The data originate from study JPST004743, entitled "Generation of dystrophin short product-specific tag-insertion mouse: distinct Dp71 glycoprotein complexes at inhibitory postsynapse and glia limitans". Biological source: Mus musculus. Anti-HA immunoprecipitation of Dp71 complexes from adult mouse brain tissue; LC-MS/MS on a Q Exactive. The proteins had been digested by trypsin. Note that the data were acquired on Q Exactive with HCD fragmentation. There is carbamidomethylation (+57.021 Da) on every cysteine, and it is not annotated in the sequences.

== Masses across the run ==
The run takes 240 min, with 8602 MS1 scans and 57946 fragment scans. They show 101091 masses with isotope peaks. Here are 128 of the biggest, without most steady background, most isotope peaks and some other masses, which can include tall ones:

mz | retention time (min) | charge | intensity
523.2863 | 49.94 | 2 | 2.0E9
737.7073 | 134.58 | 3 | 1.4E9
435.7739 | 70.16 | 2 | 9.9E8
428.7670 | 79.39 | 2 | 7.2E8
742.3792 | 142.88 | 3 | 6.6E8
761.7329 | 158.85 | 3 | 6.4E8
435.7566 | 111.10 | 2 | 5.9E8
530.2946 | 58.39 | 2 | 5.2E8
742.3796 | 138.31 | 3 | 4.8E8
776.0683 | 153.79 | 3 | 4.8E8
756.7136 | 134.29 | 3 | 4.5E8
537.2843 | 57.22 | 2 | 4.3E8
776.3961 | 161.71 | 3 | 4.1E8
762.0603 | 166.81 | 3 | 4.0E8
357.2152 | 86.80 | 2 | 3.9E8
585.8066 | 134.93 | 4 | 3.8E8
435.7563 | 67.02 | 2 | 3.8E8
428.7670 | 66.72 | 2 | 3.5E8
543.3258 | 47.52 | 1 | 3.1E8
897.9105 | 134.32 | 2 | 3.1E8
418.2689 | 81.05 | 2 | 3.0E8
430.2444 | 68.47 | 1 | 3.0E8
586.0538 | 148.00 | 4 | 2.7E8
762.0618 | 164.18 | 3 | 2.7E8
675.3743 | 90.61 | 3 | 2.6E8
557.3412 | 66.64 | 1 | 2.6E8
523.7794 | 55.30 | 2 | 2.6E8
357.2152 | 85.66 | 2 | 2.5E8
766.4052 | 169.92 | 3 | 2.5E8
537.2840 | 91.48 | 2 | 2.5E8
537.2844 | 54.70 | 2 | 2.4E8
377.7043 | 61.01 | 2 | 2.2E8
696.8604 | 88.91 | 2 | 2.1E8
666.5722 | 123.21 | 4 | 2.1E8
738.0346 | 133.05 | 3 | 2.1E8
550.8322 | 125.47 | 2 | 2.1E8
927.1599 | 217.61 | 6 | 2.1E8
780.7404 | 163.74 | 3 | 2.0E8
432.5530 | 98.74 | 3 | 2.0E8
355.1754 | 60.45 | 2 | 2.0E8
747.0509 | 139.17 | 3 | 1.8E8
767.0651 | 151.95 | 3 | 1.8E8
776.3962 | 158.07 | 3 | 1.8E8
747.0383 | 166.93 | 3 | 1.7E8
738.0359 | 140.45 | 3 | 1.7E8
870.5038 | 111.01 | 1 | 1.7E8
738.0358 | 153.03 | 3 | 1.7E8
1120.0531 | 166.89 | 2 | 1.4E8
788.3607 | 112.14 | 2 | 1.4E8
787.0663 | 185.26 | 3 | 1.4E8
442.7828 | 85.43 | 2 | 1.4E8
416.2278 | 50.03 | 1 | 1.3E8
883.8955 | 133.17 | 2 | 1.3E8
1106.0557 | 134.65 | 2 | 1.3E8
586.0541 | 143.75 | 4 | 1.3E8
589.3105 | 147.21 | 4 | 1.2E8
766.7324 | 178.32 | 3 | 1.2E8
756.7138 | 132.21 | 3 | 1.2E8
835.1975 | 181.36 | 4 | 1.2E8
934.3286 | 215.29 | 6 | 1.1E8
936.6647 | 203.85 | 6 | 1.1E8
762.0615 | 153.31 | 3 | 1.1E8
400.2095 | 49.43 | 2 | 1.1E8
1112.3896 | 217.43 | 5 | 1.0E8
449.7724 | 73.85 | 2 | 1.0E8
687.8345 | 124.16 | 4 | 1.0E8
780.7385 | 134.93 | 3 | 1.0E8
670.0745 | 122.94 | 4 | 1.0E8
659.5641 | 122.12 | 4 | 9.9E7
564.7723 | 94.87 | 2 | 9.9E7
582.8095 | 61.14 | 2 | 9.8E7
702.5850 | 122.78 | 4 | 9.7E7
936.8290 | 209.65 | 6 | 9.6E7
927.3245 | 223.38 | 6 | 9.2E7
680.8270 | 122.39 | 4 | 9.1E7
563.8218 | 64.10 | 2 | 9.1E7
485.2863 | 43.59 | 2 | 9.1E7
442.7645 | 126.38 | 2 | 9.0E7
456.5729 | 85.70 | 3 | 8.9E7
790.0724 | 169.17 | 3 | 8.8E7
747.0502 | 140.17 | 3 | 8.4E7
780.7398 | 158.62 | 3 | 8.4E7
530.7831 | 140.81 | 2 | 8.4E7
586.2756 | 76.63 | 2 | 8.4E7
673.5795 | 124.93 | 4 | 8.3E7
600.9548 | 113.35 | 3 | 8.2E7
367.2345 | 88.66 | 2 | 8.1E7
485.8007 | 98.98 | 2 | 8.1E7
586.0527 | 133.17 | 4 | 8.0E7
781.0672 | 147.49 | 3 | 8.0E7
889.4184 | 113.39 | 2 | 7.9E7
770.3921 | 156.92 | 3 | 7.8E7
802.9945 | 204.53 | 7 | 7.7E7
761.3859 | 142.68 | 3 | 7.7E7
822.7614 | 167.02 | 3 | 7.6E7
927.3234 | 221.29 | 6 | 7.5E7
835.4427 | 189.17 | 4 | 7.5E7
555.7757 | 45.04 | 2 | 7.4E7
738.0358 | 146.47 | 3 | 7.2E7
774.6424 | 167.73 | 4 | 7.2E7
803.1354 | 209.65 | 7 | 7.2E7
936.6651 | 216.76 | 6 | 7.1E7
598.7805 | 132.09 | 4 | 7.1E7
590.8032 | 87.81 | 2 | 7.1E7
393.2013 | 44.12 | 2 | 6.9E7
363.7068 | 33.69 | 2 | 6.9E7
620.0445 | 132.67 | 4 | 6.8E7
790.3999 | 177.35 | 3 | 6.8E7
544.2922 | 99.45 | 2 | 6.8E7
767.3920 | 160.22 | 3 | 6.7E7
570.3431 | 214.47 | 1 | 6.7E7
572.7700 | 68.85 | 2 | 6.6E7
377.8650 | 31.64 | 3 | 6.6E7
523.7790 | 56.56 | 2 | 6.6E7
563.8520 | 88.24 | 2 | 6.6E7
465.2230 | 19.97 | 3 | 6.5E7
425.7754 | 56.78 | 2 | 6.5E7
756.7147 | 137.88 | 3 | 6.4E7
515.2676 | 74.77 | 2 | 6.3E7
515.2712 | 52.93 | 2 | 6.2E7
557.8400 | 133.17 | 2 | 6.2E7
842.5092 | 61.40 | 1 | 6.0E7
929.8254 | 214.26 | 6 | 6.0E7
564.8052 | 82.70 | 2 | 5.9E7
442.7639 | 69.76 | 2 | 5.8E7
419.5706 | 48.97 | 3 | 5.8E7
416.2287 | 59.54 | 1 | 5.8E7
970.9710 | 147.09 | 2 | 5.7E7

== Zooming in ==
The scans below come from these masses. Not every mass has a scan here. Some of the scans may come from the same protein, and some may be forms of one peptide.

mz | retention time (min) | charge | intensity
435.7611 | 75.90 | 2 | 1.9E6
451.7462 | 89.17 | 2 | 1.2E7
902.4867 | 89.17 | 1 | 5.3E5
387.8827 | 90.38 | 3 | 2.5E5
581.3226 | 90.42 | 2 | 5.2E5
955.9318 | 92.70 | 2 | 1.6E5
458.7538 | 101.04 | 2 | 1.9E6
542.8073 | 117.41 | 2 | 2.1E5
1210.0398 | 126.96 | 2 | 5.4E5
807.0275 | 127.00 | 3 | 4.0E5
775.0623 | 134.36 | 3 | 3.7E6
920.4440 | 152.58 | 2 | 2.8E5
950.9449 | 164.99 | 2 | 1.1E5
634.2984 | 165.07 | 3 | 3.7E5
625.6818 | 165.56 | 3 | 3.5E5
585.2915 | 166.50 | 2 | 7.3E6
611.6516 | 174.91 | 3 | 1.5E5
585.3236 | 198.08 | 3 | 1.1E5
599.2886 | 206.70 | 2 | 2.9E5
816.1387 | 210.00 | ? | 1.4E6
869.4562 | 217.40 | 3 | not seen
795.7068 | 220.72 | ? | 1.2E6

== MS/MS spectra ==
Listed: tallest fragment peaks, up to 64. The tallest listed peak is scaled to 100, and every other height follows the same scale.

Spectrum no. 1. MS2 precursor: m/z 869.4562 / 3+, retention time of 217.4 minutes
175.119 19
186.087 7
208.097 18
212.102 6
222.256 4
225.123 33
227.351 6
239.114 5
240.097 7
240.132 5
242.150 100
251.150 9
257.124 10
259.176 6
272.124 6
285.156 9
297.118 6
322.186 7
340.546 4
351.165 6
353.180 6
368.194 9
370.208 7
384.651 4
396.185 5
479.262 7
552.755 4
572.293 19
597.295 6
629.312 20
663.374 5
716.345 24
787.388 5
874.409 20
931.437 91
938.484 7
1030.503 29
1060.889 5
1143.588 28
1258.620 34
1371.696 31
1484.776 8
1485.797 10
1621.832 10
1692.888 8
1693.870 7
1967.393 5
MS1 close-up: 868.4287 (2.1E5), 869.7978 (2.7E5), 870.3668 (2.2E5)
Annotated peaks: 175.119 -> y1 | 186.087 -> int QG | 212.102 -> int GPG | 225.123 -> b2-17 | 242.150 -> b2 | 251.150 -> int HL | 257.124 -> int QQ | 285.156 -> int QGV | 322.186 -> int AHL | 353.180 -> b3-17 | 370.208 -> b3 | 479.262 -> int HLLD | 572.293 -> y5 | 629.312 -> y6 | 716.345 -> y7 | 787.388 -> y8 | 874.409 -> y9 | 931.437 -> y10 | 938.484 -> y19-17^2+ | 1030.503 -> y11 | 1143.588 -> y12 | 1258.620 -> y13 | 1371.696 -> y14 | 1484.776 -> y15 | 1621.832 -> y16 | 1692.888 -> y17
Candidates, best first:
#1 LQQGVSTTVAHLLDLVGSASGPGGWR (probable, 90%)

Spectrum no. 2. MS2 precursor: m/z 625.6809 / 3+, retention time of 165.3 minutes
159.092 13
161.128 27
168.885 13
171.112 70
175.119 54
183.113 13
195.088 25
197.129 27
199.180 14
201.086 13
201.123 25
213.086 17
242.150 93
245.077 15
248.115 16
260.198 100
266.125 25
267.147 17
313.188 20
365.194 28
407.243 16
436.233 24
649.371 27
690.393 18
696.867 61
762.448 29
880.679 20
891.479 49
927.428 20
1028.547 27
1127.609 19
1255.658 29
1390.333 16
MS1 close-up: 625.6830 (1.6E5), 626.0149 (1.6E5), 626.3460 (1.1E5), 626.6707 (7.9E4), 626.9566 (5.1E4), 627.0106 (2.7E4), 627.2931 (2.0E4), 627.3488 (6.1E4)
Annotated peaks: 171.112 -> int AV | 175.119 -> y1 | 195.088 -> int HG | 242.150 -> b3 | 266.125 -> int HGA | 313.188 -> b4 | 365.194 -> int AVHG | 649.371 -> y5 | 696.867 -> y12^2+ | 762.448 -> y6 | 891.479 -> y7 | 1028.547 -> y8 | 1127.609 -> y9 | 1255.658 -> y11
Candidates, best first:
#1 AAVAAVHGAVHELLE[Methyl]FAR (uncertain, 50%)
#2 AAVAAVHGAVHELLEFAR[Methyl] (outside chance, 20%)
The site of the modification is ambiguous.

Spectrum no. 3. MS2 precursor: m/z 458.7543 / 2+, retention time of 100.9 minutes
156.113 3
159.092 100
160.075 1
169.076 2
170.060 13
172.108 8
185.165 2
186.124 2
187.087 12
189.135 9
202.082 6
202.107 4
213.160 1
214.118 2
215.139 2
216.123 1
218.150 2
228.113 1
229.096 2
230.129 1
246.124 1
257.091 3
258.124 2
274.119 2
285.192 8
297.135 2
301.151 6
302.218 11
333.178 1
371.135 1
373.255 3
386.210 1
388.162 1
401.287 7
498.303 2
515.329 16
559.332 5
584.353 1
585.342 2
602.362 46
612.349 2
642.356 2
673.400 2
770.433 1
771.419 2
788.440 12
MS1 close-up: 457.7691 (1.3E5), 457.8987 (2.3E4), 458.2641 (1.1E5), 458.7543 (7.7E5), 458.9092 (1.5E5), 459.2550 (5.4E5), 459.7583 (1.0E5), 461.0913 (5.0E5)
Annotated peaks: 159.092 -> immonium W | 172.108 -> y1-17 | 185.165 -> int VL-28 | 186.124 -> int NV-28 | 189.135 -> y1 | 202.082 -> int SN | 213.160 -> int VL | 214.118 -> int NV | 230.129 -> int AW-28 | 246.124 -> int WS-28 | 258.124 -> int AW | 274.119 -> int WS | 285.192 -> y2-17 | 297.135 -> b3-18 | 301.151 -> int SNV | 302.218 -> y2 | 386.210 -> y6-17^2+ | 388.162 -> int WSN | 401.287 -> y3 | 498.303 -> y4-17 | 515.329 -> y4 | 584.353 -> y5-18 | 602.362 -> y5 | 770.433 -> y6-18 | 771.419 -> y6-17 | 788.440 -> y6
Candidates, best first:
#1 GAWSNVLR[Methyl] (probable, 90%)

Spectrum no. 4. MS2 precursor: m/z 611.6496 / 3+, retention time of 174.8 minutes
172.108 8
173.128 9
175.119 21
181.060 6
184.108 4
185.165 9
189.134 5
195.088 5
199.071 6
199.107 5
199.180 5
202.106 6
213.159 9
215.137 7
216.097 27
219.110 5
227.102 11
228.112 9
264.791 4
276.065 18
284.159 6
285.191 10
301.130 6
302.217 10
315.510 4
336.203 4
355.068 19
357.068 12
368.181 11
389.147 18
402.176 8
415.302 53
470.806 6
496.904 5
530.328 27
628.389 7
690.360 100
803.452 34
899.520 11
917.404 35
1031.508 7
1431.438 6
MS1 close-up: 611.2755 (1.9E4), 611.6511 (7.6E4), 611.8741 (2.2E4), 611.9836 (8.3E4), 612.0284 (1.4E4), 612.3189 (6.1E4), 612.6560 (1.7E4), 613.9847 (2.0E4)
Annotated peaks: 172.108 -> y1-17 | 189.134 -> y1 | 199.071 -> b2-17 | 216.097 -> b2 | 276.065 -> int CD | 285.191 -> y2-17 | 301.130 -> int HY | 302.217 -> y2 | 389.147 -> int LCD | 402.176 -> int THY | 415.302 -> y3 | 530.328 -> y4 | 690.360 -> y5 | 803.452 -> y6 | 917.404 -> b8
Candidates, best first:
#1 SQVTHYSNLLCDLLR[Methyl] (probable, 85%)

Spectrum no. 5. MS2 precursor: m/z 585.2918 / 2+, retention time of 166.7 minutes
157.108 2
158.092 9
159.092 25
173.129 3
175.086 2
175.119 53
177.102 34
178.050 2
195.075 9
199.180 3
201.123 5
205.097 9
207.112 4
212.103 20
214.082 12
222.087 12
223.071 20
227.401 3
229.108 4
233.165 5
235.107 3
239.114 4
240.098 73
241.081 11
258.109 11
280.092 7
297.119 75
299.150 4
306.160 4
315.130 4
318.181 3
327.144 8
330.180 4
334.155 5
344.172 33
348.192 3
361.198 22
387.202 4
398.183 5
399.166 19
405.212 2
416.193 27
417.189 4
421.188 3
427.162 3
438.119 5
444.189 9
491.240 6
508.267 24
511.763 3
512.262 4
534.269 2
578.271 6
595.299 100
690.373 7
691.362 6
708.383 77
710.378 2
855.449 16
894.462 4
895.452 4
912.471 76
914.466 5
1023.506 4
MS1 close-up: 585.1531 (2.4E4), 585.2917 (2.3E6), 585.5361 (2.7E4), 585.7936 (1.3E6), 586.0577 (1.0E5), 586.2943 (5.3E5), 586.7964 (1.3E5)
Annotated peaks: 157.108 -> y1-18 | 158.092 -> y1-17 | 159.092 -> immonium W | 173.129 -> int LS-28 | 175.119 -> y1 | 177.102 -> int GF-28 | 201.123 -> int LS | 205.097 -> int GF | 207.112 -> int SF-28 | 235.107 -> int SF | 240.098 -> b2-18 | 241.081 -> b2-17 | 258.109 -> b2 | 297.119 -> b3-18 | 306.160 -> int FW-28 | 315.130 -> b3 | 318.181 -> int GFL | 330.180 -> int FLS-18 | 334.155 -> int FW | 344.172 -> y2-17 | 348.192 -> int FLS | 361.198 -> y2 | 405.212 -> int GFLS | 421.188 -> int SFW | 444.189 -> b4-18 | 491.240 -> y3-17 | 508.267 -> y3 | 511.763 -> y8-18^2+ | 512.262 -> y8-18^2+ M+1 | 534.269 -> int LSFW | 578.271 -> y4-17 | 595.299 -> y4 | 690.373 -> y5-18 | 691.362 -> y5-17 | 708.383 -> y5 | 855.449 -> y6 | 894.462 -> y7-18 | 895.452 -> y7-17 | 912.471 -> y7 | 1023.506 -> y8-17
Candidates, best first:
#1 EQGFLSFWR (secure, 99%)

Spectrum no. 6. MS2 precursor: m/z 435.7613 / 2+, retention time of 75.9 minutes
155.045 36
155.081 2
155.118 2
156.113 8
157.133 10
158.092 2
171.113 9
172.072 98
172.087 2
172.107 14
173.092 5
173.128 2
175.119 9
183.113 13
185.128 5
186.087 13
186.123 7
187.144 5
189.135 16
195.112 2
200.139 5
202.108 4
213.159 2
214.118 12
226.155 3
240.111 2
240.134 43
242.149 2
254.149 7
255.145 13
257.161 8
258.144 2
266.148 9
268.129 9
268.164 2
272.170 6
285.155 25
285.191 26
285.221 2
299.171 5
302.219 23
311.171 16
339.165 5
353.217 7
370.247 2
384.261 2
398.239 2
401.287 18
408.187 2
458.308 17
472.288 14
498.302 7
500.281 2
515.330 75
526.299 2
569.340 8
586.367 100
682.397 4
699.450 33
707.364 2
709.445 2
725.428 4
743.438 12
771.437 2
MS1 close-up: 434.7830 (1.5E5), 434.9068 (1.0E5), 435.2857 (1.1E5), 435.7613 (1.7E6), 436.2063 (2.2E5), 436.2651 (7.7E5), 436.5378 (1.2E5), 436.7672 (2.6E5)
Annotated peaks: 155.045 -> b2-17 | 157.133 -> int LA-28 | 158.092 -> int AN-28 | 172.072 -> b2 | 172.107 -> y1-17 | 185.128 -> int LA | 186.087 -> int AN | 186.123 -> int NV-28 | 189.135 -> y1 | 213.159 -> int VI | 214.118 -> int NV | 257.161 -> a3 | 268.129 -> b3-17 | 285.155 -> b3 | 285.191 -> y2-17 | 299.171 -> int NLA | 302.219 -> y2 | 339.165 -> b4-17 | 384.261 -> y3-17 | 398.239 -> int LANV | 401.287 -> y3 | 498.302 -> y4-17 | 515.330 -> y4 | 569.340 -> y5-17 | 586.367 -> y5 | 699.450 -> y6
Candidates, best first:
#1 GNLANVIR[Methyl] (probable, 90%)

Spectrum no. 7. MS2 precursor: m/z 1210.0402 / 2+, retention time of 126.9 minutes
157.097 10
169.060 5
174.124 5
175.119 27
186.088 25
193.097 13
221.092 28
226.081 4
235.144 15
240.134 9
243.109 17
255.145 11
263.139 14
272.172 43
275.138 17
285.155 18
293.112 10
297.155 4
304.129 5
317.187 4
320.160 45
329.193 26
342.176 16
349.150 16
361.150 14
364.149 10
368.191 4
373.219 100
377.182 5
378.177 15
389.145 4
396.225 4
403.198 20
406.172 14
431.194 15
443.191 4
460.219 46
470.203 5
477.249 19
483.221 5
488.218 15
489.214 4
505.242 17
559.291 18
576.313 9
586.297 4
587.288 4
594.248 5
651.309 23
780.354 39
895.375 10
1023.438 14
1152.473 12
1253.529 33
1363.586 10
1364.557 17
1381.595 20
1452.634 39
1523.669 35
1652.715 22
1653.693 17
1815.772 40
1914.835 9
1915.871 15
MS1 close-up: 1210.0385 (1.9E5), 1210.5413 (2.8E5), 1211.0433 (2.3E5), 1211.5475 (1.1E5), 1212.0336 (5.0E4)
Annotated peaks: 157.097 -> b2 | 175.119 -> y1 | 186.088 -> int GQ | 193.097 -> int GY-28 | 221.092 -> int GY | 235.144 -> int YV-28 | 243.109 -> int GQG | 255.145 -> y2-17 | 263.139 -> int YV | 272.172 -> y2 | 285.155 -> b3 | 293.112 -> int YE | 320.160 -> int GYV | 342.176 -> b4 | 349.150 -> int QGY | 364.149 -> int YEA | 373.219 -> y3 | 406.172 -> int GQGY | 477.249 -> a5 | 483.221 -> int GYVY | 488.218 -> b5-17 | 505.242 -> b5 | 586.297 -> b6-18 | 587.288 -> b6-17 | 651.309 -> y5 | 780.354 -> y6 | 895.375 -> y7 | 1023.438 -> y8 | 1152.473 -> y9 | 1253.529 -> y10 | 1363.586 -> y11-18 | 1364.557 -> y11-17 | 1381.595 -> y11 | 1452.634 -> y12 | 1523.669 -> y13 | 1652.715 -> y14 | 1815.772 -> y15 | 1914.835 -> y16
Candidates, best first:
#1 VGQGYVYEAAQTEQDEYDTPR (secure, 99%)

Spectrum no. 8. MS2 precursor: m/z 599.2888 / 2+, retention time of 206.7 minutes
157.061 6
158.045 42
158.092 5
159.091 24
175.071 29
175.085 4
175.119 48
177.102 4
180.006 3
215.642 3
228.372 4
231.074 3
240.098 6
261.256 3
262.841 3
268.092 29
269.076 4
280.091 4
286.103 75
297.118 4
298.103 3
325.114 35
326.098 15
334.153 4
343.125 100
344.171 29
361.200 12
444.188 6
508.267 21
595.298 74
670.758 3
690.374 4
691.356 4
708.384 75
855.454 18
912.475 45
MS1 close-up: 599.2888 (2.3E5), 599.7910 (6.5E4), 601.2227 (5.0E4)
Compared with scan 5, this peptide measures about 27.99 Da heavier. Shared peaks include that scan's y1, y2, y3, y4, y5, y6 and y7. Moved by the same mass: scan 5's b2 to 286.103, b3 to 343.125.
Annotated peaks: 158.045 -> b1 | 158.092 -> y1-17 | 159.091 -> immonium W | 175.119 -> y1 | 268.092 -> b2-18 | 269.076 -> b2-17 | 286.103 -> b2 | 325.114 -> b3-18 | 326.098 -> b3-17 | 334.153 -> int FW | 343.125 -> b3 | 344.171 -> y2-17 | 361.200 -> y2 | 508.267 -> y3 | 595.298 -> y4 | 690.374 -> y5-18 | 691.356 -> y5-17 | 708.384 -> y5 | 855.454 -> y6 | 912.475 -> y7
Candidates, best first:
#1 [Formyl]-EQGFLSFWR (probable, 85%)

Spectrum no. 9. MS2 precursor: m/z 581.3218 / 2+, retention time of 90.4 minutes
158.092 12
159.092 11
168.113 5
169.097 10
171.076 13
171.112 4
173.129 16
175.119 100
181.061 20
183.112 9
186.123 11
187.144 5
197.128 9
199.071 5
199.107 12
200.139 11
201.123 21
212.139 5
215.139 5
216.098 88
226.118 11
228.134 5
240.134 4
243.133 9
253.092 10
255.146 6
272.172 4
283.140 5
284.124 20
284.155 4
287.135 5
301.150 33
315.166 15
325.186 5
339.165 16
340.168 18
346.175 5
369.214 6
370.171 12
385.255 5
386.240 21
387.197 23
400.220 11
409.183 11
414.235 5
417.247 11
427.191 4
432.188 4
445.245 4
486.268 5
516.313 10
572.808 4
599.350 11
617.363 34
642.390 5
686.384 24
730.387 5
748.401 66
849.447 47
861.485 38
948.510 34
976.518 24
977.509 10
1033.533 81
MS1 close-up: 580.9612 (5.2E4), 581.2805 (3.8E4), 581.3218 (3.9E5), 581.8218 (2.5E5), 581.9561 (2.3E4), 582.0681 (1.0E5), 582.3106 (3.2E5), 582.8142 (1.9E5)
Annotated peaks: 158.092 -> y1-17 | 168.113 -> b2-18 | 169.097 -> b2-17 | 173.129 -> int TV-28 | 175.119 -> y1 | 183.112 -> int TV-18 | 186.123 -> b2 | 201.123 -> int TV | 215.139 -> int LE-28 | 243.133 -> int LE | 283.140 -> b3-18 | 284.124 -> b3-17 | 287.135 -> y2-17 | 301.150 -> b3 | 386.240 -> a4 | 400.220 -> y3-17 | 414.235 -> b4 | 417.247 -> y3 | 445.245 -> int IMTV | 516.313 -> y4 | 572.808 -> precursor-17^2+ | 599.350 -> y5-18 | 617.363 -> y5 | 730.387 -> y6-18 | 748.401 -> y6 | 861.485 -> y7 | 976.518 -> y8 | 1033.533 -> y9
Candidates, best first:
#1 KGDIMTVLER (secure, 99%)

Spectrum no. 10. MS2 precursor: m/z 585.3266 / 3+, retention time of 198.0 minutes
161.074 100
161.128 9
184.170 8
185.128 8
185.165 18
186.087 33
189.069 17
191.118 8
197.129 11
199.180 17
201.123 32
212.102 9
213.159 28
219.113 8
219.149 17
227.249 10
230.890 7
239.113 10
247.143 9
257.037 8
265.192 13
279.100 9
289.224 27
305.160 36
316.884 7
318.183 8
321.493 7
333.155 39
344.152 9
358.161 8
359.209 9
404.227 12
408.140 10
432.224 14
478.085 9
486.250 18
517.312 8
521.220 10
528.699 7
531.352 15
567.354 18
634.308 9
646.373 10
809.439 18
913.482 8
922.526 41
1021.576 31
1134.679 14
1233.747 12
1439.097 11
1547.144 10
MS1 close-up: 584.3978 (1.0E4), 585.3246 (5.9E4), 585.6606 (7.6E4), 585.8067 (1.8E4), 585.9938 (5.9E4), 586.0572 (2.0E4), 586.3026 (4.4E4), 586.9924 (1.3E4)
Annotated peaks: 161.074 -> a2 | 186.087 -> int GGA | 189.069 -> b2 | 289.224 -> y2 | 318.183 -> int AFV | 333.155 -> int GGAF | 358.161 -> int DEI | 408.140 -> int YDE | 521.220 -> b6 | 531.352 -> y4 | 646.373 -> y5 | 809.439 -> y6 | 922.526 -> y7 | 1134.679 -> y9 | 1233.747 -> y10
Candidates, best first:
#1 GMGGAFVLVLYDEIK[Methyl]K (uncertain, 60%)
#2 GMGGAFVLVLYDEIKK[Methyl] (outside chance, 25%)
#3 GMGGAFVLVLYDE[Methyl]IKK (outside chance, 5%)
The site of the modification is ambiguous.

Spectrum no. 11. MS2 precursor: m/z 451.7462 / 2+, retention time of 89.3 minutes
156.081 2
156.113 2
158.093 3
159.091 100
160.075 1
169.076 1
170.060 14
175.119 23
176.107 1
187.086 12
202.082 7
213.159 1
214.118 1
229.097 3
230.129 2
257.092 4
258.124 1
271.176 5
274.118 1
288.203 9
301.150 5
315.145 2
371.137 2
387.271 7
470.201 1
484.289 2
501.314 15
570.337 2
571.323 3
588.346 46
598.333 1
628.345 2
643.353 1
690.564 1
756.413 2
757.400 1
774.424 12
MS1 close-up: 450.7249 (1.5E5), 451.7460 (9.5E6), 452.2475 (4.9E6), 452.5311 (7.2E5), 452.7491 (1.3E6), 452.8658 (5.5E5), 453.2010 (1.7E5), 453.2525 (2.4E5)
Against scan 3, the neutral mass is about 14.02 Da lighter. Shifted by that mass: that scan's y1 to 175.119, y2 to 288.203, y3 to 387.271, y4 to 501.314, y5 to 588.346.
Annotated peaks: 158.093 -> y1-17 | 159.091 -> immonium W | 175.119 -> y1 | 202.082 -> int SN | 213.159 -> int VL | 214.118 -> int NV | 230.129 -> int AW-28 | 258.124 -> int AW | 271.176 -> y2-17 | 274.118 -> int WS | 288.203 -> y2 | 301.150 -> int SNV | 315.145 -> b3 | 387.271 -> y3 | 484.289 -> y4-17 | 501.314 -> y4 | 570.337 -> y5-18 | 571.323 -> y5-17 | 588.346 -> y5 | 756.413 -> y6-18 | 757.400 -> y6-17 | 774.424 -> y6
Candidates, best first:
#1 GAWSNVLR (secure, 99%)

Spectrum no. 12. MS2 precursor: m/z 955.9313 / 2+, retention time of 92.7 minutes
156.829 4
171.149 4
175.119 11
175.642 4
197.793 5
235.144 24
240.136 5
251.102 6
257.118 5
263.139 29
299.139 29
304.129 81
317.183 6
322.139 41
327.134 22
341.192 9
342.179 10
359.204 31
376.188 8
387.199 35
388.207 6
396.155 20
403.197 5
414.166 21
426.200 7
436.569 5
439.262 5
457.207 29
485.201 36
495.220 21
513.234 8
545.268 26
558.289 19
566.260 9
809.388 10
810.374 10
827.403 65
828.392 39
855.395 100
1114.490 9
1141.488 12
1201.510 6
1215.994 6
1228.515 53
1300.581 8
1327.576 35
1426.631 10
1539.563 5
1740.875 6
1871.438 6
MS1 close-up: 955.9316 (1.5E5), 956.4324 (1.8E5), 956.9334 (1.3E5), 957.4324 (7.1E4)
Annotated peaks: nothing assigned
Candidates, best first: no reliable match

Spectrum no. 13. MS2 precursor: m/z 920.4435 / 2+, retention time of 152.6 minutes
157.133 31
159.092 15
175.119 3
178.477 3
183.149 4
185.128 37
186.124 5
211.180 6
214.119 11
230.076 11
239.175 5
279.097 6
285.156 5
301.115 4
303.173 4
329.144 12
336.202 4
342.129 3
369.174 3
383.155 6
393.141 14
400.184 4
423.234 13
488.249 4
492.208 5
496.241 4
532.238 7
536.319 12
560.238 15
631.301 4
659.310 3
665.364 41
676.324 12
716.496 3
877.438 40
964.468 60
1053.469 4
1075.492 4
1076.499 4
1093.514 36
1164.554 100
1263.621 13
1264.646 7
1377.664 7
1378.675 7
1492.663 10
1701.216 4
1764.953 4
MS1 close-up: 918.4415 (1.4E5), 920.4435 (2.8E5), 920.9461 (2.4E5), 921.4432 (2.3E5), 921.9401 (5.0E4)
Annotated peaks: 157.133 -> a2 | 185.128 -> b2 | 186.124 -> int NV-28 | 214.119 -> int NV | 230.076 -> int DN | 279.097 -> int YD | 285.156 -> int NVA | 329.144 -> int DNV | 336.202 -> y2 | 342.129 -> int PDE | 393.141 -> int YDN | 400.184 -> int DNVA | 423.234 -> y3 | 492.208 -> int YDNV | 536.319 -> y4 | 560.238 -> b5-17 | 659.310 -> b6-17 | 665.364 -> y5 | 676.324 -> b6 | 877.438 -> y7 | 964.468 -> y8 | 1075.492 -> y9-18 | 1076.499 -> y9-17 | 1093.514 -> y9 | 1164.554 -> y10 | 1263.621 -> y11 | 1377.664 -> y12 | 1378.675 -> y12 M+1
Candidates, best first:
#1 ALYDNVAESPDELSFR[Methyl] (favoured, 70%)

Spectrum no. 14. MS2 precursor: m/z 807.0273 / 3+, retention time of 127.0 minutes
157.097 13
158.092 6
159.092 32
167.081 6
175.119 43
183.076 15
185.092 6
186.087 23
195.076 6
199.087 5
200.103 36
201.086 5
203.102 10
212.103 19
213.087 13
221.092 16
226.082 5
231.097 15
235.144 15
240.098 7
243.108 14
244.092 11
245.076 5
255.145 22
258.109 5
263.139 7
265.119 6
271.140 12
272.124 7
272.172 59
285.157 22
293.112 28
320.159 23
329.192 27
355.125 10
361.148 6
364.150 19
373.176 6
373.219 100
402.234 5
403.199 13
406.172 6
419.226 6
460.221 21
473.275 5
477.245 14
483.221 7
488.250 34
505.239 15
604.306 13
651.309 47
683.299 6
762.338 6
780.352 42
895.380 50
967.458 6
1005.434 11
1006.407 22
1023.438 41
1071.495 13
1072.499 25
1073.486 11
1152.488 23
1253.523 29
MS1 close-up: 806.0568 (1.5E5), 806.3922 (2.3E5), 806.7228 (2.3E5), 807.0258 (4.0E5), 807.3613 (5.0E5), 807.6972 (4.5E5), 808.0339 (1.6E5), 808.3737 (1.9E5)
Same neutral mass as scan 7, at another charge and at about the same time. Recurring here: scan 7's y2, y3, y5, y6, y7, y8, y9 and y10.
Annotated peaks: 157.097 -> b2 | 158.092 -> y1-17 | 175.119 -> y1 | 183.076 -> int EA-18 | 186.087 -> int GQ | 200.103 -> int AQ | 201.086 -> int EA | 203.102 -> int TE-28 | 213.087 -> int TE-18 | 221.092 -> int GY | 231.097 -> int TE | 235.144 -> int YV-28 | 240.098 -> int EQ-18 | 243.108 -> int GQG | 244.092 -> int QD | 245.076 -> int DE | 255.145 -> y2-17 | 258.109 -> int EQ | 263.139 -> int YV | 265.119 -> int YE-28 | 271.140 -> int AAQ | 272.124 -> int EAA | 272.172 -> y2 | 285.157 -> b3 | 293.112 -> int YE | 320.159 -> int GYV | 364.150 -> int YEA | 373.219 -> y3 | 406.172 -> int GQGY | 477.245 -> a5 | 483.221 -> int GYVY | 488.250 -> y4 | 505.239 -> b5 | 604.306 -> b6 | 651.309 -> y5 | 762.338 -> y13^2+ | 780.352 -> y6 | 895.380 -> y7 | 967.458 -> b9 | 1005.434 -> y8-18 | 1006.407 -> y8-17 | 1023.438 -> y8 | 1152.488 -> y9 | 1253.523 -> y10
Candidates, best first:
#1 VGQGYVYEAAQTEQDEYDTPR (secure, 99%)

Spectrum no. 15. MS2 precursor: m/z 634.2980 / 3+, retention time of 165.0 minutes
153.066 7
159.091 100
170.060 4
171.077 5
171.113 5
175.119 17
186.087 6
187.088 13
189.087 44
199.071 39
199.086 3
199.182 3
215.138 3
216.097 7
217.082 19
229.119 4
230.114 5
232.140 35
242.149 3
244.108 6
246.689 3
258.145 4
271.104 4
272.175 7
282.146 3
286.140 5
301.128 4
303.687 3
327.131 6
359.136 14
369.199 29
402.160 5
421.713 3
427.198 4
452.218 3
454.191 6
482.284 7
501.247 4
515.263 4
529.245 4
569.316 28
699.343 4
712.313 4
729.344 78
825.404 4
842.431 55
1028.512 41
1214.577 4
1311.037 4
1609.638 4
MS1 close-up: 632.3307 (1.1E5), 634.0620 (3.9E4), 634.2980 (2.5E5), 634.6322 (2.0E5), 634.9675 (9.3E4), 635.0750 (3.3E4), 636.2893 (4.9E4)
Annotated peaks: 159.091 -> immonium W | 171.113 -> int GL | 175.119 -> y1 | 186.087 -> int QG | 189.087 -> a2 | 199.071 -> b2-18 | 217.082 -> b2 | 229.119 -> int LD | 230.114 -> int TQ | 232.140 -> y2 | 244.108 -> int GW | 286.140 -> int GLD | 327.131 -> b3-18 | 359.136 -> int DGW | 369.199 -> y3 | 402.160 -> b4 | 421.713 -> y7^2+ | 482.284 -> y4 | 569.316 -> y5 | 712.313 -> y6-17 | 729.344 -> y6 | 825.404 -> y7-17 | 842.431 -> y7 | 1028.512 -> y8 | 1214.577 -> y9
Candidates, best first:
#1 DTQGLDGWWLCSLHGR (secure, 99%)

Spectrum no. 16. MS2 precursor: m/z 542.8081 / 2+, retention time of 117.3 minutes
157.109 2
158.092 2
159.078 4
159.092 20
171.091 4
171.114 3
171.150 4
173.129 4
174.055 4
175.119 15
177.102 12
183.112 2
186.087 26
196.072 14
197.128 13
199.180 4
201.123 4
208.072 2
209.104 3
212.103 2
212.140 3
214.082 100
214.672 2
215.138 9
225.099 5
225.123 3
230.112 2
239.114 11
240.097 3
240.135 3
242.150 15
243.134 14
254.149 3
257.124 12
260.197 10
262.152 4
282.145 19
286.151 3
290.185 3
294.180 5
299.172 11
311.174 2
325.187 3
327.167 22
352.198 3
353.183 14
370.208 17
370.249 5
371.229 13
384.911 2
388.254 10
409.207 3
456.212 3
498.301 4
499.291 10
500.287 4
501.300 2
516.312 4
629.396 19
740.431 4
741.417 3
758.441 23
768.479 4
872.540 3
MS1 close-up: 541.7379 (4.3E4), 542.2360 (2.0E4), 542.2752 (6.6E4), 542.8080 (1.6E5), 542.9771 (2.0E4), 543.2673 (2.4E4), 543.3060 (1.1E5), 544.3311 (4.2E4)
Annotated peaks: 186.087 -> a2 | 196.072 -> b2-18 | 214.082 -> b2 | 215.138 -> int LE-28 | 225.123 -> int LE-18 | 242.150 -> int QL | 243.134 -> int LE | 257.124 -> int QQ | 260.197 -> y2 | 299.172 -> a3 | 327.167 -> b3 | 370.208 -> int LQQ | 371.229 -> y3-17 | 388.254 -> y3 | 456.212 -> b4 | 498.301 -> y4-18 | 499.291 -> y4-17 | 516.312 -> y4 | 629.396 -> y5 | 740.431 -> y6-18 | 741.417 -> y6-17 | 758.441 -> y6
Candidates, best first:
#1 [Formyl]-GQLELQQLK (probable, 90%)

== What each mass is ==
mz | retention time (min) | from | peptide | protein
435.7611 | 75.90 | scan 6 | GNLANVIR[Methyl] | Slc25a4 (or a close relative)
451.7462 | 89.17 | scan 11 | GAWSNVLR | Slc25a4 (or a close relative)
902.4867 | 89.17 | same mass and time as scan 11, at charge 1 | GAWSNVLR | Slc25a4 (or a close relative)
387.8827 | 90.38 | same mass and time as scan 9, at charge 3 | KGDIMTVLER | Bcar1
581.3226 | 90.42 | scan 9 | KGDIMTVLER | Bcar1
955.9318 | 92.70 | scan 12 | unlabelled | -
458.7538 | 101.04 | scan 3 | GAWSNVLR[Methyl] | Slc25a4 (or a close relative)
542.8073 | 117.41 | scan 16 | [Formyl]-GQLELQQLK | Bcar1
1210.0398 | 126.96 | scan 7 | VGQGYVYEAAQTEQDEYDTPR | Bcar1
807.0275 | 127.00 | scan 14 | VGQGYVYEAAQTEQDEYDTPR | Bcar1
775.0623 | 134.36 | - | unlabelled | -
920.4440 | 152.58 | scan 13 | ALYDNVAESPDELSFR[Methyl] (uncertain) | Bcar1, if the peptide is right
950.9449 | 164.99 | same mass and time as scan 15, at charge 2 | DTQGLDGWWLCSLHGR | Bcar1
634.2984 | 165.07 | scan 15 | DTQGLDGWWLCSLHGR | Bcar1
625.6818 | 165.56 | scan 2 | AAVAAVHGAVHELLE[Methyl]FAR (uncertain) | Bcar1, if the peptide is right
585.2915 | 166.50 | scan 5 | EQGFLSFWR | Slc25a4
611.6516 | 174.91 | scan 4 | SQVTHYSNLLCDLLR[Methyl] | Bcar1
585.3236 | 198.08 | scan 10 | GMGGAFVLVLYDEIK[Methyl]K (site uncertain) | Slc25a4 (or a close relative)
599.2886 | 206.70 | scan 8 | [Formyl]-EQGFLSFWR | Slc25a4
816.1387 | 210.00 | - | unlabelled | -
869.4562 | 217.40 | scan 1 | LQQGVSTTVAHLLDLVGSASGPGGWR | Bcar1
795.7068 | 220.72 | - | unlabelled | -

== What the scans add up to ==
- Scans 1, 4, 7, 9, 14, 15 and 16: 6 peptides of Breast cancer anti-estrogen resistance protein 1 (Bcar1, Q61140). These scans cover residues 26-51, 222-242, 470-495, 698-706 and 814-828 of its 874 residues. Scans 2 and 13 may belong here too.
- Scans 3, 5, 6, 8, 10 and 11: 4 peptides of ADP/ATP translocase 1 (Slc25a4, P48962). These scans cover residues 64-80 and 273-296 of its 298 residues. 3 of the peptides could also come from a close relative.